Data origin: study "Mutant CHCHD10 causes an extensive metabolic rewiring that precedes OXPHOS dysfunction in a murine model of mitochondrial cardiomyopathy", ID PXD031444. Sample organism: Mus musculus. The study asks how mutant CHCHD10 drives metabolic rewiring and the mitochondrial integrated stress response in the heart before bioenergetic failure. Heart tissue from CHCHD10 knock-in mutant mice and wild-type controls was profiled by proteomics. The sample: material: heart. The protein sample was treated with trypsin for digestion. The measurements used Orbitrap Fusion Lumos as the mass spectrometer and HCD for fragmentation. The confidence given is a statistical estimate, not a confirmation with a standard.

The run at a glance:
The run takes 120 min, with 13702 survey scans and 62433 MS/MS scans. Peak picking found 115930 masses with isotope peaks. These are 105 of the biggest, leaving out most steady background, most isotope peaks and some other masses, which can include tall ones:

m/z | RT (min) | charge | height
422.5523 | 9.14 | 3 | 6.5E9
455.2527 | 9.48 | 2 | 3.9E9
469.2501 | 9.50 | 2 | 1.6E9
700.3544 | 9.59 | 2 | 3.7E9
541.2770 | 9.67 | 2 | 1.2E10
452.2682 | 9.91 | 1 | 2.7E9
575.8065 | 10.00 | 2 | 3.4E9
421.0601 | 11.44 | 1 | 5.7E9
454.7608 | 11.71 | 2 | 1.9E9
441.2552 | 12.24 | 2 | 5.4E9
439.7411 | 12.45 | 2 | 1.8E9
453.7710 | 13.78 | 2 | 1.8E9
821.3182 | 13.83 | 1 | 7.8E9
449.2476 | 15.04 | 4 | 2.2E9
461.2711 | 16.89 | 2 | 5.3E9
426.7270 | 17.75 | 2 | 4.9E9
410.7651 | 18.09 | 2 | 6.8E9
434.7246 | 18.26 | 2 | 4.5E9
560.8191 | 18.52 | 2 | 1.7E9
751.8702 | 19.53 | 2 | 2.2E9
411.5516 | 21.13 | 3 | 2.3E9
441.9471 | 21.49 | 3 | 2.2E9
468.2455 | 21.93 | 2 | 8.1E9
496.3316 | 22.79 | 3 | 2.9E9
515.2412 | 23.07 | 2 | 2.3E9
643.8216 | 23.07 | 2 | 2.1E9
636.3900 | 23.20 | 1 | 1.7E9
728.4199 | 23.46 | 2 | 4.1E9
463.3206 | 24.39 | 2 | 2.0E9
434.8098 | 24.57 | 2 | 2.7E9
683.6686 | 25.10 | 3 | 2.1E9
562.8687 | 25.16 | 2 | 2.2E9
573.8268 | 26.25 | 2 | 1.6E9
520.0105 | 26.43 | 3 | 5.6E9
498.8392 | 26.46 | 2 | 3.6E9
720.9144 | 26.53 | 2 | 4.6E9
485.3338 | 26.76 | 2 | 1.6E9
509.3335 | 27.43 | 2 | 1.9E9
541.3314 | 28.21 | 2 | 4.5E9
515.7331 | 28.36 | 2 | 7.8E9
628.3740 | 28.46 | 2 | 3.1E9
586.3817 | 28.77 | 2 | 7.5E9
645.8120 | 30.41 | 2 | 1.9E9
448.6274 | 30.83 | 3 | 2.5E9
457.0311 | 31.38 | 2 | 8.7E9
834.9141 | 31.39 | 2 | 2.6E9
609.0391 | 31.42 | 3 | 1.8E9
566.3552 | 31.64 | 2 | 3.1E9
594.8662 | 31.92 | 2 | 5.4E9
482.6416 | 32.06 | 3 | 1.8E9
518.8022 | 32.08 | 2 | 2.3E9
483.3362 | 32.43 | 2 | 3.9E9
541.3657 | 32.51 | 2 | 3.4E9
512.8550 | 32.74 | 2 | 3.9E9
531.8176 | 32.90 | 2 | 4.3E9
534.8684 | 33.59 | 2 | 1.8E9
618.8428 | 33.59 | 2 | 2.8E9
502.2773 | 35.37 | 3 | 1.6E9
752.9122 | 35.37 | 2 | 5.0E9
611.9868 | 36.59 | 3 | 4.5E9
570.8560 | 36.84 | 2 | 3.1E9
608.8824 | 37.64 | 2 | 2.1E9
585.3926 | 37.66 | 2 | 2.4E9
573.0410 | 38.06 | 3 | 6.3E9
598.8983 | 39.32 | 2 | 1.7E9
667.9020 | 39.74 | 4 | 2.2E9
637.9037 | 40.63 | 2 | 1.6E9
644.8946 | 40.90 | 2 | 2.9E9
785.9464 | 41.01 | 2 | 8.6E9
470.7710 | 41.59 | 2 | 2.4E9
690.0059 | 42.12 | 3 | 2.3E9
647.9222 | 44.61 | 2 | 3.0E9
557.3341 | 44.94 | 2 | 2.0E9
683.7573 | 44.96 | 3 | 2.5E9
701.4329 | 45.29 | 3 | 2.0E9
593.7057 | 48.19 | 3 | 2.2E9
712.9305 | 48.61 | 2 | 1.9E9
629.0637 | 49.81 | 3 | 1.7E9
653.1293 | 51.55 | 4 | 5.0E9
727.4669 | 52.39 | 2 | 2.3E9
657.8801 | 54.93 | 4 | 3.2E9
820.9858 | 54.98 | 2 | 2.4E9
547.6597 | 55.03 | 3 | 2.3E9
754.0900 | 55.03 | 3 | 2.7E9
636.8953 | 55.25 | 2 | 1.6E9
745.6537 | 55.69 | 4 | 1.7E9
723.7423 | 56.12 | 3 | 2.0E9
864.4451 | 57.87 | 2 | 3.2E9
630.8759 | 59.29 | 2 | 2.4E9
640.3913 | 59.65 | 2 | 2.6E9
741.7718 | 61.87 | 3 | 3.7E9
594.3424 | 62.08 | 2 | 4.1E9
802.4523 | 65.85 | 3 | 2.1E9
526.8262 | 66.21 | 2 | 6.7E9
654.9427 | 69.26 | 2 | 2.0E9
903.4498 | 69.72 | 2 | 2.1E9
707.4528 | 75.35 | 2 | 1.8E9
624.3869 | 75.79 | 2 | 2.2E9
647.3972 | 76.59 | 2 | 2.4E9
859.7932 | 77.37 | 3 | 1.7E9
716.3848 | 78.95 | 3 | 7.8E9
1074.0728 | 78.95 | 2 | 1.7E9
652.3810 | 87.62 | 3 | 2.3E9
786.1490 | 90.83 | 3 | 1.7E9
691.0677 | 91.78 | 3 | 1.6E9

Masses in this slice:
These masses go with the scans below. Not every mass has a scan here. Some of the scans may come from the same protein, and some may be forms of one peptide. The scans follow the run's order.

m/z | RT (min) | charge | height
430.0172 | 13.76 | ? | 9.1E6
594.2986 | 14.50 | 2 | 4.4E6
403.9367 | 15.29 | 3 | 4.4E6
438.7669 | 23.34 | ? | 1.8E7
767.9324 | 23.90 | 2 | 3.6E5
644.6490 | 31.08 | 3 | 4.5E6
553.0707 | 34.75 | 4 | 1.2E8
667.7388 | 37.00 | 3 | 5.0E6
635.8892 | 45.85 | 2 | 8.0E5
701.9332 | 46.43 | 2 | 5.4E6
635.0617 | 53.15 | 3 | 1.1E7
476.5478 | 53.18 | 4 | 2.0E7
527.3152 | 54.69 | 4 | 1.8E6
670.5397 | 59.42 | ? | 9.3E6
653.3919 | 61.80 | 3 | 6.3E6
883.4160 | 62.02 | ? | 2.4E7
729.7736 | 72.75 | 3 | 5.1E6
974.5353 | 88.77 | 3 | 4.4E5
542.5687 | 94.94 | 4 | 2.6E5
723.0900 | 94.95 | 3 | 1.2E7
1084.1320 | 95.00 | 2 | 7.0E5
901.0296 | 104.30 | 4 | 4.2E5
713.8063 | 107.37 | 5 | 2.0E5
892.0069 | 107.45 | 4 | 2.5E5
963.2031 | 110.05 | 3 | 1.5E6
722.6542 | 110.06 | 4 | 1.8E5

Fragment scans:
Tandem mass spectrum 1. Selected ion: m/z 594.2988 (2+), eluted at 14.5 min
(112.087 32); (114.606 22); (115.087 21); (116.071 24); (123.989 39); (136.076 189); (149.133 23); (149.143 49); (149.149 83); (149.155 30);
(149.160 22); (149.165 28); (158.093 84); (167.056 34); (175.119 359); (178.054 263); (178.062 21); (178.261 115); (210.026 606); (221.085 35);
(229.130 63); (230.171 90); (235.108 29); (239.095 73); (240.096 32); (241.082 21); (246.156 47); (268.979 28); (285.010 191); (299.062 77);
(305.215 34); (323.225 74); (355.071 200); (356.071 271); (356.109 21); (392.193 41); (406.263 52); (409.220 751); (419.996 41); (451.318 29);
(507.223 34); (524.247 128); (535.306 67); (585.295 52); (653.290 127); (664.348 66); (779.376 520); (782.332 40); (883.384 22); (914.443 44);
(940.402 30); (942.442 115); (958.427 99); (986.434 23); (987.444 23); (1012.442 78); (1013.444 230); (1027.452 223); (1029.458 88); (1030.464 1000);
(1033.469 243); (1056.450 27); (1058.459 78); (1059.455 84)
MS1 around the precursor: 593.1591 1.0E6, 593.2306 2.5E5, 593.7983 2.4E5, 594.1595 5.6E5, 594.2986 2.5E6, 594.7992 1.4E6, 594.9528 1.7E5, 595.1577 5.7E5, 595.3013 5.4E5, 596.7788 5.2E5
Assigned peaks: [(175.12, "y1"), (246.16, "y2"), (409.22, "y3"), (524.25, "y4"), (653.29, "y5"), (782.33, "y6"), (406.26, "b1"), (535.31, "b2"), (664.35, "b3"), (779.38, "b4"), (942.44, "b5"), (158.09, "y1-NH3"), (229.13, "y2-NH3"), (392.19, "y3-NH3"), (507.22, "y4-NH3"), (914.44, "a5"), (585.30, "parent-H2O++"), (112.09, "Imm-R-NH3"), (136.08, "Imm-Y"), (305.22, "tag ion")]
Call: (+304.21)-TEEDYAR, 0.99
Protein: Protein CREG1 (Creg1, O88668)

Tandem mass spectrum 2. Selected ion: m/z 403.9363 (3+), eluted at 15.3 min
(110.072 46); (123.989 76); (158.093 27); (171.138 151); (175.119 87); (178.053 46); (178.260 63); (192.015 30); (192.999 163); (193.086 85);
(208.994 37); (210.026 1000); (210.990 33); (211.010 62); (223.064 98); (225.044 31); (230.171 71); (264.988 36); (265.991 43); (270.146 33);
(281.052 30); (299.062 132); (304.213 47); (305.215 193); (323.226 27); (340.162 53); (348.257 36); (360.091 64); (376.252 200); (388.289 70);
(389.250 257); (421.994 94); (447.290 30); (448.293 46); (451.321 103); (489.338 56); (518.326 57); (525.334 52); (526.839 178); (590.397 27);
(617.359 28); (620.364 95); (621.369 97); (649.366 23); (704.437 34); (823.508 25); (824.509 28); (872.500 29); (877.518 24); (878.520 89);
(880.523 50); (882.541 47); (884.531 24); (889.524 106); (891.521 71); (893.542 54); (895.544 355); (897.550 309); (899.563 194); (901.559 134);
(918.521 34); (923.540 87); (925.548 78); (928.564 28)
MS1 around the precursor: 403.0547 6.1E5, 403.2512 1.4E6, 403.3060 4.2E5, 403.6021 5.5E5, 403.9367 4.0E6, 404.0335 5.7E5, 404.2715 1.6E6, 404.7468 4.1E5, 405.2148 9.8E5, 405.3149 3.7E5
Assigned peaks: none
Call: none found

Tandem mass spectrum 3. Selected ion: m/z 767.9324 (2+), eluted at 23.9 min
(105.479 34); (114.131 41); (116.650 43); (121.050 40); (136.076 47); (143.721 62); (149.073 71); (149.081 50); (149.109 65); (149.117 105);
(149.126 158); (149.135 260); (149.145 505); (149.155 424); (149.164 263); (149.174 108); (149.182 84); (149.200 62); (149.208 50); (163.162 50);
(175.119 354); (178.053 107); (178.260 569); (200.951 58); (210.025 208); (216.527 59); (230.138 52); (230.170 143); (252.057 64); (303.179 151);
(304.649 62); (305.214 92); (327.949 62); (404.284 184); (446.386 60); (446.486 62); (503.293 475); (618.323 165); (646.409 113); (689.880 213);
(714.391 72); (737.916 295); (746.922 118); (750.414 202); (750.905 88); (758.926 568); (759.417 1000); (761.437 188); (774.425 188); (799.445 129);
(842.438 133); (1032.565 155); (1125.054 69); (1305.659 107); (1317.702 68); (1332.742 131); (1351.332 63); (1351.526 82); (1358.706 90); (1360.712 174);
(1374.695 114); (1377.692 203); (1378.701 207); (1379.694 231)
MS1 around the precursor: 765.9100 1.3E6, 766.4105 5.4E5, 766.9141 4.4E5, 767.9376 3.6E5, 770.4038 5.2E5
Assigned peaks: [(175.12, "y1"), (503.29, "y4"), (618.32, "y5"), (774.43, "y6"), (404.28, "b1"), (646.41, "b3"), (761.44, "b4"), (1032.57, "b6"), (758.93, "parent-H2O++"), (759.42, "parent-NH3++"), (305.21, "tag ion")]
Call: (+304.21)-VIEDRDSQLR, 0.99
Protein: Nuclear pore complex protein Nup93 (Nup93, Q8BJ71)

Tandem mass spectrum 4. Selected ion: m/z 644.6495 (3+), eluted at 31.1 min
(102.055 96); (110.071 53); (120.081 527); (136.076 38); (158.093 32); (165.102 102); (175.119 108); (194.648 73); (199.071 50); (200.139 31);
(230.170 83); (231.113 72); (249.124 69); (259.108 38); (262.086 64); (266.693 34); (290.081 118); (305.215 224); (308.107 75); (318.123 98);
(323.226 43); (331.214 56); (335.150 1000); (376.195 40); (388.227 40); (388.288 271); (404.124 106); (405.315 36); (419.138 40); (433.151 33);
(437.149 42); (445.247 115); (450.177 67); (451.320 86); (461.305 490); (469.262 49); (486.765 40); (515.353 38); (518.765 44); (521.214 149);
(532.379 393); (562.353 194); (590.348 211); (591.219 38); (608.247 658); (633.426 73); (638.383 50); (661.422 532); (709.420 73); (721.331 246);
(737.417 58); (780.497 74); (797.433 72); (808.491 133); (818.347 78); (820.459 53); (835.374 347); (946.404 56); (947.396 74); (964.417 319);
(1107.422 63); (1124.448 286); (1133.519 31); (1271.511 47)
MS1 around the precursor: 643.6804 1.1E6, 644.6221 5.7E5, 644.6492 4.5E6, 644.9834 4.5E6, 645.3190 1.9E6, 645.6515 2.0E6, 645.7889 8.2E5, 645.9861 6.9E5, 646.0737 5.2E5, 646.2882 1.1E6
Assigned peaks: [(175.12, "y1"), (335.15, "y2"), (450.18, "y3"), (521.21, "y4"), (608.25, "y5"), (721.33, "y6"), (835.37, "y7"), (964.42, "y8"), (1124.45, "y9"), (1271.51, "y10"), (532.38, "b2"), (266.69, "b2++"), (661.42, "b3"), (331.21, "b3++"), (808.49, "b4"), (158.09, "y1-NH3"), (318.12, "y2-NH3"), (433.15, "y3-NH3"), (591.22, "y5-NH3"), (818.35, "y7-NH3"), (946.40, "y8-H2O"), (947.40, "y8-NH3"), (1107.42, "y9-NH3"), (515.35, "b2-NH3"), (633.43, "a3"), (780.50, "a4"), (262.09, "C(+57.02)E-CO internal"), (290.08, "C(+57.02)E internal"), (308.11, "FC(+57.02) internal"), (404.12, "C(+57.02)EN internal"), (419.14, "EFC(+57.02)-H2O internal"), (437.15, "EFC(+57.02) internal"), (562.35, "K(+304.21)E internal"), (709.42, "K(+304.21)EF internal"), (102.06, "Imm-E"), (120.08, "Imm-F"), (305.22, "tag ion")]
Call: VK(+304.21)EFC(+57.02)ENLSADC(+57.02)R, 0.99
Protein: Serine/threonine-protein phosphatase 2A 65 kDa regulatory subunit A alpha isoform (Ppp2r1a, Q76MZ3)

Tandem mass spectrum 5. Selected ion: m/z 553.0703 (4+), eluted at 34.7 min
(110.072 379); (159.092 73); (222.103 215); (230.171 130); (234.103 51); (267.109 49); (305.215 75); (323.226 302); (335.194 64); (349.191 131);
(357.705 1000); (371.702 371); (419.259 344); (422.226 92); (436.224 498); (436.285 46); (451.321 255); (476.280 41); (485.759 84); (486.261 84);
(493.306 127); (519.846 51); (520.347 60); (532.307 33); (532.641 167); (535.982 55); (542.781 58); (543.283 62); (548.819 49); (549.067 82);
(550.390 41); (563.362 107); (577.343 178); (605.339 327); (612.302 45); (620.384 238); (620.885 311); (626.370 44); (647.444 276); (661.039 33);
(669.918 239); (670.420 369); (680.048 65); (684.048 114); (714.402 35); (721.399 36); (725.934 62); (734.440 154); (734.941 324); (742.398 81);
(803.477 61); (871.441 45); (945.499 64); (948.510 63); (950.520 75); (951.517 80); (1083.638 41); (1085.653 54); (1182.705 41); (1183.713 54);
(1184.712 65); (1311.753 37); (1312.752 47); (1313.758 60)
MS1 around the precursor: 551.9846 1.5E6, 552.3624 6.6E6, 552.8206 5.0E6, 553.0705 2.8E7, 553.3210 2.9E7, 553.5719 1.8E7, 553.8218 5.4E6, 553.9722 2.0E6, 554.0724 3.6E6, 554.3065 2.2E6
Assigned peaks: [(451.32, "y1"), (742.40, "y3"), (371.70, "y3++"), (485.76, "y5++"), (620.38, "b5++"), (734.44, "b7++"), (725.93, "b7-NH3++"), (548.82, "parent-NH3++++"), (305.22, "tag ion"), (486.26, "y5++ M+1"), (549.07, "parent-NH3++++ M+1"), (620.89, "b5++ M+1")]
Call: (+304.21)-LK(+304.21)PEYDIMC(+57.02)K(+304.21), 0.80
Protein: Obg-like ATPase 1 (Ola1, Q9CZ30), if the peptide is right

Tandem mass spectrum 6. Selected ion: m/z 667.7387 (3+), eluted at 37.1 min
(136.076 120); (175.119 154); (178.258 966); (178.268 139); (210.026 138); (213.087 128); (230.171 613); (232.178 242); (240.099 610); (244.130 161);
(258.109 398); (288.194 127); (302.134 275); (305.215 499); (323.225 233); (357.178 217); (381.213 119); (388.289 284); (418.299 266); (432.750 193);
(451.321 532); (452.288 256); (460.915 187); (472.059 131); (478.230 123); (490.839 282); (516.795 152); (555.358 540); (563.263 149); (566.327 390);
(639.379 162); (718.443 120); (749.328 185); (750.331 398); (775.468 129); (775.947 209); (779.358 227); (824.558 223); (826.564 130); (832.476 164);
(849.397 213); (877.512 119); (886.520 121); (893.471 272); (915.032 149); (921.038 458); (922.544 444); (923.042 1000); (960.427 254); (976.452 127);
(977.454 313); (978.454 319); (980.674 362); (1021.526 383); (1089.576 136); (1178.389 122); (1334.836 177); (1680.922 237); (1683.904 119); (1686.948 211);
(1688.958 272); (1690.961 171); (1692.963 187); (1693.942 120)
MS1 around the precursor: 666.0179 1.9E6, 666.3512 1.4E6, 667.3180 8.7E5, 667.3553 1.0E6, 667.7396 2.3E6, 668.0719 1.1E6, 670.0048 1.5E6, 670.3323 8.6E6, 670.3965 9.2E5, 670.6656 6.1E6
Assigned peaks: [(451.32, "y1"), (980.67, "y3"), (490.84, "y3++"), (1334.84, "y6"), (718.44, "y7++"), (775.47, "y8++"), (452.29, "b1"), (566.33, "b2"), (893.47, "b5"), (1021.53, "b6"), (775.95, "b8++"), (639.38, "a3"), (305.22, "tag ion")]
Call: (+304.21)-FNTPQ(+0.98)QPK(+304.21)K(+304.21), 0.90 or (+304.21)-FNTPQQ(+0.98)PK(+304.21)K(+304.21), 0.05
The fragments leave the site open.
Protein: Obg-like ATPase 1 (Ola1, Q9CZ30)

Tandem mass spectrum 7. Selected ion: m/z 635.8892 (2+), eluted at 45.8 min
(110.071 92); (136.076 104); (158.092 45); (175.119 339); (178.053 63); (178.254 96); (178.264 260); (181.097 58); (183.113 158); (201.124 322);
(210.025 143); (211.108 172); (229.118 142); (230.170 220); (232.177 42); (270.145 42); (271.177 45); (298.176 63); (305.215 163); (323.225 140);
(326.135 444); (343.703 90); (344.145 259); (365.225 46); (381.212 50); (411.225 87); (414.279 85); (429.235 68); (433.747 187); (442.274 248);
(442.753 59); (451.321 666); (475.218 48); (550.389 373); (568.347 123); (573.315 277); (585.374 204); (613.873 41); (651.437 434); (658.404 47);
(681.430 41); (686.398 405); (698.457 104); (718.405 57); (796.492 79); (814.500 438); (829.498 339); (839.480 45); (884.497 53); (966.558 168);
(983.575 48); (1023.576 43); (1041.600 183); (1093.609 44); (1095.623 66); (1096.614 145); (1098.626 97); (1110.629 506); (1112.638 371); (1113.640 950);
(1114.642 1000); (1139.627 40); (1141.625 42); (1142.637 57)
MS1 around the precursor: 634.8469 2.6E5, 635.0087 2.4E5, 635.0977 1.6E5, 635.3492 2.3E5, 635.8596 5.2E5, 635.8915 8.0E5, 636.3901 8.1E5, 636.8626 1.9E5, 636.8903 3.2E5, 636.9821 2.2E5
Assigned peaks: [(175.12, "y1"), (585.37, "y5"), (698.46, "y6"), (829.50, "y7"), (442.27, "b1"), (573.32, "b2"), (686.40, "b3"), (884.50, "b5"), (442.75, "b5++"), (983.58, "b6"), (158.09, "y1-NH3"), (271.18, "y2-NH3"), (568.35, "y5-NH3"), (681.43, "y6-NH3"), (433.75, "b5-H2O++"), (414.28, "a1"), (658.40, "a3"), (298.18, "PTV internal"), (110.07, "Imm-H"), (305.22, "tag ion")]
Call: (+304.21)-HMLPTVLR, 0.99
Protein: Serine/threonine-protein phosphatase 2A 65 kDa regulatory subunit A alpha isoform (Ppp2r1a, Q76MZ3)

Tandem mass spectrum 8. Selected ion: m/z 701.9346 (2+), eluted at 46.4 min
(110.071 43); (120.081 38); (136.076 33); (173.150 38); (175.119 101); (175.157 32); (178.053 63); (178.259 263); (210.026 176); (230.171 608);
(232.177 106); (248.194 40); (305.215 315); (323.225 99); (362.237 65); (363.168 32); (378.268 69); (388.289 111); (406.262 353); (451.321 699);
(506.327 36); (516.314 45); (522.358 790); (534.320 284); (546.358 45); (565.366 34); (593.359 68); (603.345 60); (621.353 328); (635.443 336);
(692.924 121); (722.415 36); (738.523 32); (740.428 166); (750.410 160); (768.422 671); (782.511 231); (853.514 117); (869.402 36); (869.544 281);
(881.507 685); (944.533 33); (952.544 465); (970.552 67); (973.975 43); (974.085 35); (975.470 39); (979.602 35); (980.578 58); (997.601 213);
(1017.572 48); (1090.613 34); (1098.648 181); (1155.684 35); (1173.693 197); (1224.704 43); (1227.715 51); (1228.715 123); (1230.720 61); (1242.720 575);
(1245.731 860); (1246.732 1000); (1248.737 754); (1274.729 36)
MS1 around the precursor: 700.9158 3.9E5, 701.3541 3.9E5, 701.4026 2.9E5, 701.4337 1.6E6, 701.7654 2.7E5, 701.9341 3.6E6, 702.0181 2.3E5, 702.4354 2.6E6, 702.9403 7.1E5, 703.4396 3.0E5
Assigned peaks: [(451.32, "y1"), (522.36, "y2"), (635.44, "y3"), (782.51, "y4"), (869.54, "y5"), (997.60, "y6"), (406.26, "b1"), (534.32, "b2"), (621.35, "b3"), (768.42, "b4"), (881.51, "b5"), (952.54, "b6"), (980.58, "y6-NH3"), (516.31, "b2-H2O"), (603.35, "b3-H2O"), (750.41, "b4-H2O"), (378.27, "a1"), (506.33, "a2"), (593.36, "a3"), (740.43, "a4"), (853.51, "a5"), (692.92, "parent-H2O++"), (363.17, "QSF internal"), (120.08, "Imm-F"), (305.22, "tag ion")]
Call: (+304.21)-TQSFIAK(+304.21), 0.99
Protein: Xanthine dehydrogenase/oxidase (Xdh, Q00519)

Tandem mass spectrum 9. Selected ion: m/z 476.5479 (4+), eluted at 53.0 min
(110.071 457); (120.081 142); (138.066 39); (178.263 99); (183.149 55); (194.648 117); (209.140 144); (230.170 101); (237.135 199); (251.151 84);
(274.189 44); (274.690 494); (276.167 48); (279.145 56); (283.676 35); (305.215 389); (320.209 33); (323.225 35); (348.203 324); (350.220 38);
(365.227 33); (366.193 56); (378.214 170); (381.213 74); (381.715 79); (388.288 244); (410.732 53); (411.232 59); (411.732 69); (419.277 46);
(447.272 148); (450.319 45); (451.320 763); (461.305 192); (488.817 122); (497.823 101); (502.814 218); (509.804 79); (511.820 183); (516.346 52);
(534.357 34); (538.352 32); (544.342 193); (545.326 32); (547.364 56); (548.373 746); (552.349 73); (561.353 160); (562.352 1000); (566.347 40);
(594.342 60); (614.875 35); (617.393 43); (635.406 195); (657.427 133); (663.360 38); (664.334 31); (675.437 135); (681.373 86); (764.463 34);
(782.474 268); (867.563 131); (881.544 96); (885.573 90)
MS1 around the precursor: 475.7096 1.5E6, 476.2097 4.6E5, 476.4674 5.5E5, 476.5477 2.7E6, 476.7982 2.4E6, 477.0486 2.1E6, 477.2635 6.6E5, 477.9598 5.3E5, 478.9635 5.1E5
Assigned peaks: [(451.32, "y1"), (548.37, "y2"), (274.69, "y2++"), (635.41, "y3"), (782.47, "y4"), (881.54, "y5"), (509.80, "y6++"), (566.35, "y7++"), (614.88, "y8++"), (562.35, "b2"), (675.44, "b3"), (885.57, "b5"), (511.82, "b6++"), (561.35, "b7++"), (617.39, "y3-H2O"), (764.46, "y4-H2O"), (544.34, "b2-H2O"), (545.33, "b2-NH3"), (657.43, "b3-H2O"), (867.56, "b5-H2O"), (502.81, "b6-H2O++"), (552.35, "b7-H2O++"), (534.36, "a2"), (209.14, "HV-CO internal"), (237.14, "HV internal"), (251.15, "LH internal"), (348.20, "PLH internal"), (350.22, "LHV internal"), (447.27, "PLHV internal"), (594.34, "PLHVF internal"), (681.37, "PLHVFS internal"), (110.07, "Imm-H"), (120.08, "Imm-F"), (305.22, "tag ion")]
Call: EK(+304.21)IPLHVFSPK(+304.21), 0.99
Protein: Isoform 2 of PDZ and LIM domain protein 5 (Pdlim5, Q8CI51-2) (or a close relative)

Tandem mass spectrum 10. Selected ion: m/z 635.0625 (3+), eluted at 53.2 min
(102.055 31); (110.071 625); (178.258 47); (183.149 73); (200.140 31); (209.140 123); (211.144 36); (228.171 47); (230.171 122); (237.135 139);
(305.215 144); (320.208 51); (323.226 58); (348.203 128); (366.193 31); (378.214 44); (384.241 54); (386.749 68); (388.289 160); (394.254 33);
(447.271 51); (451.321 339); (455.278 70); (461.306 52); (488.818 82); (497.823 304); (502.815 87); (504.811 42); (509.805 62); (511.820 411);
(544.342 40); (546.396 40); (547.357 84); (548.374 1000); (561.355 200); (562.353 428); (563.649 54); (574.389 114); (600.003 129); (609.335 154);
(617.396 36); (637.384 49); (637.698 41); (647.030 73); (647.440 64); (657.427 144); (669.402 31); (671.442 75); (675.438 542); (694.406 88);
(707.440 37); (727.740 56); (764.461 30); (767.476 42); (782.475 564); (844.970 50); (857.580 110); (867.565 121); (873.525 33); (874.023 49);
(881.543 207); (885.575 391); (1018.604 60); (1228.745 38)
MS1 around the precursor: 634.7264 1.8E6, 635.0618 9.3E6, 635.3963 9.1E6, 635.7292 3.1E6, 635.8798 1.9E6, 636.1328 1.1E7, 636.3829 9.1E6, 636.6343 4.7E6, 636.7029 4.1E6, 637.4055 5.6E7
The same neutral mass as scan 9, at another charge and at about the same time. Shared peaks include scan 9's b5, b6++, b7++, y1, y2, y4, y5 and y6++.
Assigned peaks: [(451.32, "y1"), (548.37, "y2"), (782.48, "y4"), (881.54, "y5"), (1018.60, "y6"), (509.81, "y6++"), (1228.75, "y8"), (562.35, "b2"), (675.44, "b3"), (386.75, "b4++"), (885.58, "b5"), (511.82, "b6++"), (561.36, "b7++"), (617.40, "y3-H2O"), (764.46, "y4-H2O"), (544.34, "b2-H2O"), (657.43, "b3-H2O"), (867.57, "b5-H2O"), (502.82, "b6-H2O++"), (669.40, "b9-H2O++"), (102.06, "a1"), (647.44, "a3"), (857.58, "a5"), (183.15, "IP-CO internal"), (209.14, "HV-CO internal"), (211.14, "IP internal"), (237.14, "HV internal"), (348.20, "PLH internal"), (447.27, "PLHV internal"), (546.40, "K(+304.21)I internal"), (110.07, "Imm-H"), (305.22, "tag ion")]
Call: EK(+304.21)IPLHVFSPK(+304.21), 0.99
Protein: Isoform 2 of PDZ and LIM domain protein 5 (Pdlim5, Q8CI51-2) (or a close relative)

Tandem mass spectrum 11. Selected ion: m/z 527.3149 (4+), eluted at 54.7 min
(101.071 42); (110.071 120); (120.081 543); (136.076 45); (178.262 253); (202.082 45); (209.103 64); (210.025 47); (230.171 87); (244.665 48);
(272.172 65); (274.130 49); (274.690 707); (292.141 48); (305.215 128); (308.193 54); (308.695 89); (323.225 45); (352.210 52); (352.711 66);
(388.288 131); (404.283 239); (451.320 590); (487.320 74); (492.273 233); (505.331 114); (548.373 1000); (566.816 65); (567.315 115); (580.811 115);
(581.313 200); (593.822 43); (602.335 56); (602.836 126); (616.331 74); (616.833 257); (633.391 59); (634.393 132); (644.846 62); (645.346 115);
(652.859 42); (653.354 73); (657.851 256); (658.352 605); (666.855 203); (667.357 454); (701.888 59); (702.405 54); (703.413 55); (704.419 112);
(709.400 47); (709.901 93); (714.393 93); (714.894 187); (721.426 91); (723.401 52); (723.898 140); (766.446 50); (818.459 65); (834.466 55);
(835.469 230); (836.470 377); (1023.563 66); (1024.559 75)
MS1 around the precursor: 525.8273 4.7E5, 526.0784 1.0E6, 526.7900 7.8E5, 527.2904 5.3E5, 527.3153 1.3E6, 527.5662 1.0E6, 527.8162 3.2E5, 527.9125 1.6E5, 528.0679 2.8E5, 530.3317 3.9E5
Assigned peaks: [(451.32, "y1"), (548.37, "y2"), (274.69, "y2++"), (766.45, "b4"), (1023.56, "b6"), (580.81, "b7++"), (616.33, "b8++"), (666.86, "b9++"), (723.40, "b10++"), (657.85, "b9-H2O++"), (714.39, "b10-H2O++"), (209.10, "AH internal"), (110.07, "Imm-H"), (120.08, "Imm-F"), (305.22, "tag ion"), (1024.56, "b6 M+1")]
Call: FGK(+304.21)EWAHATIIPK(+304.21), 0.99
Protein: Serine/threonine-protein phosphatase 2A 65 kDa regulatory subunit A alpha isoform (Ppp2r1a, Q76MZ3)

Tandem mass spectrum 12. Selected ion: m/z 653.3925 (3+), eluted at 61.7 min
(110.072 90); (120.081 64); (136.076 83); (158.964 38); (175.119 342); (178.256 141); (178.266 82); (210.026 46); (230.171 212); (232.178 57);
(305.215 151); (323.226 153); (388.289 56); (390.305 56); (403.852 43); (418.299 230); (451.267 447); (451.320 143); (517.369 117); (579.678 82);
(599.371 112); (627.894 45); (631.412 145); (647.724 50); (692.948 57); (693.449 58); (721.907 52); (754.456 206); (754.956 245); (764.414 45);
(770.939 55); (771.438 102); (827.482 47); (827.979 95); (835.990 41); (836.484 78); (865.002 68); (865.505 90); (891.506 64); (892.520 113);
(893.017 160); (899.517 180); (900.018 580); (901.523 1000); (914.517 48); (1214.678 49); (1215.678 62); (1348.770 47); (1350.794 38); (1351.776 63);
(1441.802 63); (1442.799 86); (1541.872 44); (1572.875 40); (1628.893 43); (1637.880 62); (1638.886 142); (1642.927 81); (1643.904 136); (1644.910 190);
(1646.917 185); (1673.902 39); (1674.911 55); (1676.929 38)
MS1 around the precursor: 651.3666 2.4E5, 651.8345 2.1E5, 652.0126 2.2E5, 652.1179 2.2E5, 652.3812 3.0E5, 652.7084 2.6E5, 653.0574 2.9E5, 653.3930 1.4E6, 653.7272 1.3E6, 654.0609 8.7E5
Assigned peaks: [(175.12, "y1"), (451.27, "y3"), (1214.68, "y7"), (1441.80, "y9"), (770.94, "y10++"), (418.30, "b1"), (517.37, "b2"), (631.41, "b3"), (754.46, "b8++"), (835.99, "b9++"), (390.31, "a1"), (764.41, "SEK(+304.21)D internal"), (136.08, "Imm-Y"), (305.22, "tag ion"), (754.96, "b8++ M+1"), (771.44, "y10++ M+1"), (1215.68, "y7 M+1"), (1442.80, "y9 M+1")]
Call: (+304.21)-LVNLSEK(+304.21)DYIR, 0.99
Protein: Obg-like ATPase 1 (Ola1, Q9CZ30)

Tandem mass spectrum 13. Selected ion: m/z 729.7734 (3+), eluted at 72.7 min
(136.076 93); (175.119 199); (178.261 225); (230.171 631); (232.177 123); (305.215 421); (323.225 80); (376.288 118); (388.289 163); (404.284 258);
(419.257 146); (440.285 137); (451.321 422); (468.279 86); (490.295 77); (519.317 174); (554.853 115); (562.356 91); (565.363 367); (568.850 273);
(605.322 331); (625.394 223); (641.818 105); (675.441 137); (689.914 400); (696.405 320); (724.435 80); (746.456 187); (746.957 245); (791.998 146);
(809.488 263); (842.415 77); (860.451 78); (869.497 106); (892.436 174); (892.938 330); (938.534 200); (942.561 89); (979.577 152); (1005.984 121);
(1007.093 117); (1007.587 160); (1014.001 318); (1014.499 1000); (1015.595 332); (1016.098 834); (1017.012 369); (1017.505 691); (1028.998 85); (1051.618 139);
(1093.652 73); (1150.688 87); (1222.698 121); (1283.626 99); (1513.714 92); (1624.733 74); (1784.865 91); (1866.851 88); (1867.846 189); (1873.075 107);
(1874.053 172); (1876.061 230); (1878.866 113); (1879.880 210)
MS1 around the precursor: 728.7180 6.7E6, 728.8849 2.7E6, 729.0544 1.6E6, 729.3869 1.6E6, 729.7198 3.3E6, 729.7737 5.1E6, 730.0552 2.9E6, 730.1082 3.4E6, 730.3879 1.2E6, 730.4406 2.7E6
Assigned peaks: [(451.32, "y1"), (565.36, "y2"), (696.41, "y3"), (809.49, "y4"), (938.53, "y5"), (1051.62, "y6"), (1150.69, "y7"), (792.00, "y8++"), (419.26, "b1"), (490.30, "b2"), (605.32, "b3"), (519.32, "b4++"), (568.85, "b5++"), (625.39, "b6++"), (689.91, "b7++"), (746.46, "b8++"), (305.22, "tag ion"), (746.96, "b8++ M+1")]
Call: (+304.21)-NADK(+304.21)VLELMNK(+304.21), 0.99
Protein: Nuclear pore complex protein Nup93 (Nup93, Q8BJ71)

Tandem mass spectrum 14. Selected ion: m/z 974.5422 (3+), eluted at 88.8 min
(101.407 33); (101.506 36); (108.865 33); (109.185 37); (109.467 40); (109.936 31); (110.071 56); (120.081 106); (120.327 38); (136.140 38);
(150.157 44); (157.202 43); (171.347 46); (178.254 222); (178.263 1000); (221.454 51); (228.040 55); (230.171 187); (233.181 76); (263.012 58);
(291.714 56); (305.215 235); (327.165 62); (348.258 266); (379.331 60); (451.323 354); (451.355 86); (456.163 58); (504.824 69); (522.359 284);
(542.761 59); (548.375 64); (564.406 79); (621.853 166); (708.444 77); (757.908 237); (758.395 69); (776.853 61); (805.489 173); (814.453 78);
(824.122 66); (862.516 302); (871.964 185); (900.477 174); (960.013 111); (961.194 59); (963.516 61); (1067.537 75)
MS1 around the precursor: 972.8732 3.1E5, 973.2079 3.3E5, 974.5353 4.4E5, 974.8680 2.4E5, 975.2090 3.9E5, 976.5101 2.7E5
Assigned peaks: [(451.32, "y1"), (522.36, "y2"), (708.44, "y3"), (805.49, "y4"), (862.52, "y5"), (621.85, "b5++"), (757.91, "b8++"), (814.45, "b9++"), (871.96, "b10++"), (900.48, "b11++"), (120.08, "Imm-F"), (305.22, "tag ion")]
Call: (+304.21)-FK(+304.21)ENDASNIDGFLGPWAK(+304.21), 0.99
Protein: Pre-mRNA-processing factor 17 (Cdc40, Q9DC48)

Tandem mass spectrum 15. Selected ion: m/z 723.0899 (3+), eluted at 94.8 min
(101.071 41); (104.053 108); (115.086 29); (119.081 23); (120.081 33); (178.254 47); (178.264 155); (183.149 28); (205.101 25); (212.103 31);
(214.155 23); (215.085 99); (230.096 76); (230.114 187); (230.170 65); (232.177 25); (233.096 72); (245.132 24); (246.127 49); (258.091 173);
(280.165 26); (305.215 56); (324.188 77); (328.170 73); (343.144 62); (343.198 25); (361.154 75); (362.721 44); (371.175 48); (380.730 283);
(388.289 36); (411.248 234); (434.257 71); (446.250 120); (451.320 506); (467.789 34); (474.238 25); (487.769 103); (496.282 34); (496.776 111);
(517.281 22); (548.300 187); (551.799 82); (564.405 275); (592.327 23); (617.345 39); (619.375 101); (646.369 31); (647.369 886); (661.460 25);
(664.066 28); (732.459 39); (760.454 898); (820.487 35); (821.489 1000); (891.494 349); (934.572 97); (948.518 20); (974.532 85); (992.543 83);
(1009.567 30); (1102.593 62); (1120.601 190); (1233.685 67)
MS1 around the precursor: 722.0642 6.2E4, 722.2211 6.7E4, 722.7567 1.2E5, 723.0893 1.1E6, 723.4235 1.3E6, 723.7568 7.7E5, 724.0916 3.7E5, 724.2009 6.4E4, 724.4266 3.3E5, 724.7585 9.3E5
Assigned peaks: [(451.32, "y1"), (564.41, "y2"), (362.72, "y3++"), (821.49, "y4"), (411.25, "y4++"), (934.57, "y5"), (467.79, "y5++"), (434.26, "b1"), (548.30, "b2"), (647.37, "b3"), (760.45, "b4"), (891.49, "b5"), (992.54, "b6"), (1120.60, "b7"), (1233.69, "b8"), (974.53, "b6-H2O"), (1102.59, "b7-H2O"), (619.38, "a3"), (732.46, "a4"), (205.10, "MT-CO internal"), (212.10, "TQ-H2O internal"), (215.09, "MT-H2O internal"), (230.10, "PC(+57.02)-CO internal"), (230.11, "TQ internal"), (233.10, "MT internal"), (245.13, "IM internal"), (258.09, "PC(+57.02) internal"), (343.14, "MTQ-H2O internal"), (343.20, "TQI internal"), (361.15, "MTQ internal"), (371.18, "LPC(+57.02) internal"), (474.24, "IMTQ internal"), (101.07, "Imm-Q"), (104.05, "Imm-M"), (305.22, "tag ion")]
Call: (+304.21)-ENVIMTQILPC(+57.02)IK(+304.21), 0.99
Protein: Serine/threonine-protein phosphatase 2A 65 kDa regulatory subunit A alpha isoform (Ppp2r1a, Q76MZ3)

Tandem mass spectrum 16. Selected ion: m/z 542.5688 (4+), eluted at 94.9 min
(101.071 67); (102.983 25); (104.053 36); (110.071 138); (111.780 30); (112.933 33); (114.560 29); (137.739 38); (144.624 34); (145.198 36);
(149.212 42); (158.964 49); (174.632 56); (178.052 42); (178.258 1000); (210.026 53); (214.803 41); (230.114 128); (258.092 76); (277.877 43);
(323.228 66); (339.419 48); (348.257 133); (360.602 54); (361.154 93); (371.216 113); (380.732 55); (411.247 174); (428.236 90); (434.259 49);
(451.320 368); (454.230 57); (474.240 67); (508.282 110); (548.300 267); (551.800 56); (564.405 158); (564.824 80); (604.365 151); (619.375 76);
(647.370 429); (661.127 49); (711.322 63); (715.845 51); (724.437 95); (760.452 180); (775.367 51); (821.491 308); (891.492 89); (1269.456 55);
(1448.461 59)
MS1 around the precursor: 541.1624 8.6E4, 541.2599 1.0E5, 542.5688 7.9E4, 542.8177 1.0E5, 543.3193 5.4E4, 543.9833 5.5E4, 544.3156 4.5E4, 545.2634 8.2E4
Same neutral mass as scan 15, at another charge and at about the same time. Shared peaks include that scan's b2, b3, b4, b5, y1, y2, y4 and y4++.
Assigned peaks: [(451.32, "y1"), (564.41, "y2"), (724.44, "y3"), (821.49, "y4"), (411.25, "y4++"), (434.26, "b1"), (548.30, "b2"), (647.37, "b3"), (760.45, "b4"), (891.49, "b5"), (619.38, "a3"), (361.15, "MTQ internal"), (474.24, "IMTQ internal"), (101.07, "Imm-Q"), (104.05, "Imm-M")]
Call: (+304.21)-ENVIMTQILPC(+57.02)IK(+304.21), 0.99
Protein: Serine/threonine-protein phosphatase 2A 65 kDa regulatory subunit A alpha isoform (Ppp2r1a, Q76MZ3)

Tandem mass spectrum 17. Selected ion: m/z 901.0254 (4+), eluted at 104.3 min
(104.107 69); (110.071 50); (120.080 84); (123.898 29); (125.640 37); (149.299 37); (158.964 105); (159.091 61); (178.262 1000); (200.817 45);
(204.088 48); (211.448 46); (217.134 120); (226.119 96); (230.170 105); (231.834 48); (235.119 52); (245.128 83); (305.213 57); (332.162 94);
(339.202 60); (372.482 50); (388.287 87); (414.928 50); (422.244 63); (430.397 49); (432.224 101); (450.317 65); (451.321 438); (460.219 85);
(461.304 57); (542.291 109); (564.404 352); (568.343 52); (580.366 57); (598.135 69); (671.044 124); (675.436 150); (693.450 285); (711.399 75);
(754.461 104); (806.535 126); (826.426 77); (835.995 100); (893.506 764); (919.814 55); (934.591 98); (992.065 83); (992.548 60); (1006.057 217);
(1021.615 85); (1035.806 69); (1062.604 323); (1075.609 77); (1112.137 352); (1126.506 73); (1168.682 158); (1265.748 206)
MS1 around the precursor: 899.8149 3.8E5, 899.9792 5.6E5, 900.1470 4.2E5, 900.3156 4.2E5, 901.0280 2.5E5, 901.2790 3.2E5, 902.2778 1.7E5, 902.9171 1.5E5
Assigned peaks: [(451.32, "y1"), (564.40, "y2"), (693.45, "y3"), (806.54, "y4"), (934.59, "y6"), (1021.62, "y7"), (1168.68, "y8"), (1265.75, "y9"), (675.44, "b3"), (1075.61, "b6"), (754.46, "b7++"), (836.00, "b8++"), (893.51, "b9++"), (1006.06, "b12++"), (671.04, "b12+++"), (1062.60, "b13++"), (1112.14, "b14++"), (217.13, "PF-CO internal"), (226.12, "PGA internal"), (245.13, "PF internal"), (332.16, "PFS internal"), (339.20, "PGAL internal"), (460.22, "PFSGA internal"), (711.40, "DK(+304.21)Y internal"), (826.43, "DK(+304.21)YD internal"), (120.08, "Imm-F"), (159.09, "Imm-W"), (305.21, "tag ion")]
Call: IK(+304.21)EWVDK(+304.21)YDPGALVIPFSGALELK(+304.21), 0.99
Protein: Obg-like ATPase 1 (Ola1, Q9CZ30)

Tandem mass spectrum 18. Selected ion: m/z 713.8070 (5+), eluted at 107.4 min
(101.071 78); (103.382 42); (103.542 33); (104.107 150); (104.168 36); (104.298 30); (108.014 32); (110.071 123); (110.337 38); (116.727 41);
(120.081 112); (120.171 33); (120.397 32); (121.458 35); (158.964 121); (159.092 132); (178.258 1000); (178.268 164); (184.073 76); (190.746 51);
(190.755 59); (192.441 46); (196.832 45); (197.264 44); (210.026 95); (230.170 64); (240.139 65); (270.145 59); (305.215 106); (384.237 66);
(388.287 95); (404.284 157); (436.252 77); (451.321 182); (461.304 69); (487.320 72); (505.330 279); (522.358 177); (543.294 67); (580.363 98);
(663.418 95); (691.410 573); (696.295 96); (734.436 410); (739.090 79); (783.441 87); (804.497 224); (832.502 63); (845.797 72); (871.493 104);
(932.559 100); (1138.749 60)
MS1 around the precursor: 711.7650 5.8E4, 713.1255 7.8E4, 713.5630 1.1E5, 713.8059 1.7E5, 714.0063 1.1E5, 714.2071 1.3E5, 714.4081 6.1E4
Assigned peaks: [(451.32, "y1"), (522.36, "y2"), (734.44, "y4"), (871.49, "y5"), (436.25, "y5++"), (739.09, "y14+++"), (404.28, "b1"), (505.33, "b2"), (691.41, "b3"), (804.50, "b4"), (932.56, "b5"), (487.32, "b2-H2O"), (663.42, "a3"), (101.07, "Imm-Q"), (110.07, "Imm-H"), (159.09, "Imm-W"), (305.22, "tag ion")]
Call: (+304.21)-VTWIQVSTMEELLDLK(+304.21)AQHPDAK(+304.21), 0.90
Protein: Xanthine dehydrogenase/oxidase (Xdh, Q00519)

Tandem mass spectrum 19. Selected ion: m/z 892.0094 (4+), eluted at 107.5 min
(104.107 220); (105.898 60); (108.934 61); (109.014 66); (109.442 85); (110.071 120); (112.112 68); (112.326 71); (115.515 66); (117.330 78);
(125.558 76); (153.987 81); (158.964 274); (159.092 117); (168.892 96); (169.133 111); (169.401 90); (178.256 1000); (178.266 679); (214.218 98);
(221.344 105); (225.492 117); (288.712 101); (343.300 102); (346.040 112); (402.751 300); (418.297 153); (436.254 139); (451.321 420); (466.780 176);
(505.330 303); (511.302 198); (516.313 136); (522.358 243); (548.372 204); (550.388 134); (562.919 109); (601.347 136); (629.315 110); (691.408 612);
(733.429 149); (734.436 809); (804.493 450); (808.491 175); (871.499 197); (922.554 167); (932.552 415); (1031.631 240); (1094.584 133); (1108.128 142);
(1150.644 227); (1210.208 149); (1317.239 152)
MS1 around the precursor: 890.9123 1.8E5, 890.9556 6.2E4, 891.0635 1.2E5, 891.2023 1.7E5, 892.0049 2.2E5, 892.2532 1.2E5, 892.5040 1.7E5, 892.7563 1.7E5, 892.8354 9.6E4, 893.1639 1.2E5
Same neutral mass as scan 18, in a different charge state and at about the same time. The peaks in common include scan 18's b3, b4, b5, y1, y2, y4, y5 and y5++.
Assigned peaks: [(451.32, "y1"), (522.36, "y2"), (734.44, "y4"), (871.50, "y5"), (436.25, "y5++"), (808.49, "y9++"), (922.55, "y11++"), (1108.13, "y14++"), (1317.24, "y18++"), (505.33, "b2"), (691.41, "b3"), (804.49, "b4"), (932.55, "b5"), (1031.63, "b6"), (110.07, "Imm-H"), (159.09, "Imm-W")]
Call: (+304.21)-VTWIQVSTMEELLDLK(+304.21)AQHPDAK(+304.21), 0.99
Protein: Xanthine dehydrogenase/oxidase (Xdh, Q00519)

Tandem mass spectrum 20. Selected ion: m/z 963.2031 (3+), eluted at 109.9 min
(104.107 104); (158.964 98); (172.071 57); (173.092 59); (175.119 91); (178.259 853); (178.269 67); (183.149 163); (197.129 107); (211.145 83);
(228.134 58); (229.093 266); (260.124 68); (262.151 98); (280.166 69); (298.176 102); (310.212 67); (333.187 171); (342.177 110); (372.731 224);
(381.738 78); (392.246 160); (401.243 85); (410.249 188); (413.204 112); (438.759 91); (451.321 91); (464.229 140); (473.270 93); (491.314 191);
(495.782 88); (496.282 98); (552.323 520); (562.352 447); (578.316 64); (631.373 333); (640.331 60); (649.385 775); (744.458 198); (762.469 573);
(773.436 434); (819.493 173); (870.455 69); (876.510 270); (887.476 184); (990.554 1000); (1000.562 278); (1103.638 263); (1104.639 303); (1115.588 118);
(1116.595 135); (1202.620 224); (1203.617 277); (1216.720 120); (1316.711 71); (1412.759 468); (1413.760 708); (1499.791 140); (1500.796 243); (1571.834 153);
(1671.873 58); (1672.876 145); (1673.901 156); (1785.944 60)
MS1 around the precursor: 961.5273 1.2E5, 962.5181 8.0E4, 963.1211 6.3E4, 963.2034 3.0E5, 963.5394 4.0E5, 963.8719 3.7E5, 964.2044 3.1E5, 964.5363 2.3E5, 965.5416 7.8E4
Assigned peaks: [(175.12, "y1"), (262.15, "y2"), (333.19, "y3"), (464.23, "y4"), (773.44, "y7"), (887.48, "y8"), (1000.56, "y9"), (1115.59, "y10"), (1202.62, "y11"), (1412.76, "y13"), (1499.79, "y14"), (1671.87, "y16"), (392.25, "b1"), (491.31, "b2"), (562.35, "b3"), (649.39, "b4"), (762.47, "b5"), (819.49, "b6"), (876.51, "b7"), (990.55, "b8"), (1103.64, "b9"), (1216.72, "b10"), (870.46, "y8-NH3"), (631.37, "b4-H2O"), (744.46, "b5-H2O"), (172.07, "GN internal"), (173.09, "TA internal"), (183.15, "PI-CO internal"), (197.13, "PV internal"), (211.15, "PI internal"), (228.13, "NI internal"), (229.09, "GGN internal"), (260.12, "TAS internal"), (280.17, "SPI-H2O internal"), (298.18, "SPI internal"), (310.21, "PVL internal"), (342.18, "IGGN internal"), (413.20, "PISD internal"), (640.33, "PISDLN internal"), (1104.64, "b9 M+1"), (1116.60, "y10 M+1"), (1203.62, "y11 M+1"), (1413.76, "y13 M+1"), (1500.80, "y14 M+1")]
Call: (+304.21)-SVASIGGNIITASPISDLNPVLMASR, 0.99
Protein: Xanthine dehydrogenase/oxidase (Xdh, Q00519)

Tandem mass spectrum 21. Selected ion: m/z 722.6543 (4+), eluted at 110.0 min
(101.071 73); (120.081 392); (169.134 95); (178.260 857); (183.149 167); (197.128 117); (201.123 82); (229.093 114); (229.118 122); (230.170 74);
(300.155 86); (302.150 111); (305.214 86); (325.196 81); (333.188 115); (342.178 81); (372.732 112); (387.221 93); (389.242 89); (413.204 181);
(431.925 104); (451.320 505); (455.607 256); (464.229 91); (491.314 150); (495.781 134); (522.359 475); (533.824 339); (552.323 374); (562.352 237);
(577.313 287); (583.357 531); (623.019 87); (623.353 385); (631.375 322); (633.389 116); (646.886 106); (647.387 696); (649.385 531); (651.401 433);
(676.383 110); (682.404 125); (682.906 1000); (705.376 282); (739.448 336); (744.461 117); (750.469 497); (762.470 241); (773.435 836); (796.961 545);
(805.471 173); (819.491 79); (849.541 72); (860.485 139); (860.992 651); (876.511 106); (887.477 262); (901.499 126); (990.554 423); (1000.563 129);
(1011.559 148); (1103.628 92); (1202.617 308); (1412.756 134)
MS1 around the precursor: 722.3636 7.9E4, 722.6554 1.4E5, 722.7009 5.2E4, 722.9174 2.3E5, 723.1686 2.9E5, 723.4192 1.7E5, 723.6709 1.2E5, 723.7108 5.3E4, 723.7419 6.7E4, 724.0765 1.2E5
Same neutral mass as scan 20, in a different charge state and at about the same time. Recurring here: scan 20's b8, y3, y4, y7, y8, y9, y11 and y13.
Assigned peaks: [(333.19, "y3"), (464.23, "y4"), (577.31, "y5"), (676.38, "y6"), (773.44, "y7"), (387.22, "y7++"), (887.48, "y8"), (1000.56, "y9"), (1202.62, "y11"), (1412.76, "y13"), (491.31, "b2"), (562.35, "b3"), (649.39, "b4"), (762.47, "b5"), (819.49, "b6"), (876.51, "b7"), (990.55, "b8"), (631.38, "b4-H2O"), (744.46, "b5-H2O"), (229.09, "GGN internal"), (342.18, "IGGN internal"), (413.20, "PISD internal"), (305.21, "tag ion")]
Call: (+304.21)-SVASIGGNIITASPISDLNPVLMASR, 0.99
Protein: Xanthine dehydrogenase/oxidase (Xdh, Q00519)

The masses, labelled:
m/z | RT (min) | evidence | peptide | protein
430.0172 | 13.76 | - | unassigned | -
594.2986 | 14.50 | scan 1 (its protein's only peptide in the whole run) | (+304.21)-TEEDYAR | Creg1 (rests on one peptide)
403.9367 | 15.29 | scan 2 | unassigned | -
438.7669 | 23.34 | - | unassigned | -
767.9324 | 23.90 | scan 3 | (+304.21)-VIEDRDSQLR | Nup93
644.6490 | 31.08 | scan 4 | VK(+304.21)EFC(+57.02)ENLSADC(+57.02)R | Ppp2r1a
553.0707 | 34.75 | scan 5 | (+304.21)-LK(+304.21)PEYDIMC(+57.02)K(+304.21) (uncertain) | Ola1, if the peptide is right
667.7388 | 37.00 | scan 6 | (+304.21)-FNTPQ(+0.98)QPK(+304.21)K(+304.21) (site uncertain) | Ola1
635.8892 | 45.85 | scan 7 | (+304.21)-HMLPTVLR | Ppp2r1a
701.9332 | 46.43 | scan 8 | (+304.21)-TQSFIAK(+304.21) | Xdh
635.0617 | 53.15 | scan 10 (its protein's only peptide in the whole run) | EK(+304.21)IPLHVFSPK(+304.21) | Pdlim5 (or a close relative) (rests on one peptide)
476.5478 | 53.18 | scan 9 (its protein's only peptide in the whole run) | EK(+304.21)IPLHVFSPK(+304.21) | Pdlim5 (or a close relative) (rests on one peptide)
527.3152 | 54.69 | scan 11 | FGK(+304.21)EWAHATIIPK(+304.21) | Ppp2r1a
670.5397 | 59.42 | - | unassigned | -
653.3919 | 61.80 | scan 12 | (+304.21)-LVNLSEK(+304.21)DYIR | Ola1
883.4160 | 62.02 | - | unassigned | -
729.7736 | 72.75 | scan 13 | (+304.21)-NADK(+304.21)VLELMNK(+304.21) | Nup93
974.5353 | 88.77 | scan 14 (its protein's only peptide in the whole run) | (+304.21)-FK(+304.21)ENDASNIDGFLGPWAK(+304.21) | Cdc40 (rests on one peptide)
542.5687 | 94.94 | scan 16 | (+304.21)-ENVIMTQILPC(+57.02)IK(+304.21) | Ppp2r1a
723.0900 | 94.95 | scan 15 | (+304.21)-ENVIMTQILPC(+57.02)IK(+304.21) | Ppp2r1a
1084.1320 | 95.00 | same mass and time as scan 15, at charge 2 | (+304.21)-ENVIMTQILPC(+57.02)IK(+304.21) | Ppp2r1a
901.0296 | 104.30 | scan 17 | IK(+304.21)EWVDK(+304.21)YDPGALVIPFSGALELK(+304.21) | Ola1
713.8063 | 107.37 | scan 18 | (+304.21)-VTWIQVSTMEELLDLK(+304.21)AQHPDAK(+304.21) | Xdh
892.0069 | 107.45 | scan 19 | (+304.21)-VTWIQVSTMEELLDLK(+304.21)AQHPDAK(+304.21) | Xdh
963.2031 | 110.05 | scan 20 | (+304.21)-SVASIGGNIITASPISDLNPVLMASR | Xdh
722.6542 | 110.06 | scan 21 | (+304.21)-SVASIGGNIITASPISDLNPVLMASR | Xdh

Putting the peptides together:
- Scans 3 and 13: 2 peptides of Nuclear pore complex protein Nup93 (Nup93, Q8BJ71). These scans cover residues 634-644 and 777-786 of its 819 residues.
- Scans 4, 7, 11, 15 and 16: 4 peptides of Serine/threonine-protein phosphatase 2A 65 kDa regulatory subunit A alpha isoform (Ppp2r1a, Q76MZ3). These scans cover residues 306-331, 473-485 and 520-527 of its 589 residues.
- Scans 6, 12 and 17: 3 peptides of Obg-like ATPase 1 (Ola1, Q9CZ30). These scans cover residues 228-238, 247-270 and 387-395 of its 396 residues. Scan 5 may belong here too.
- Scans 8, 18, 19, 20 and 21: 3 peptides of Xanthine dehydrogenase/oxidase (Xdh, Q00519). These scans cover residues 236-258, 346-371 and 775-781 of its 1335 residues.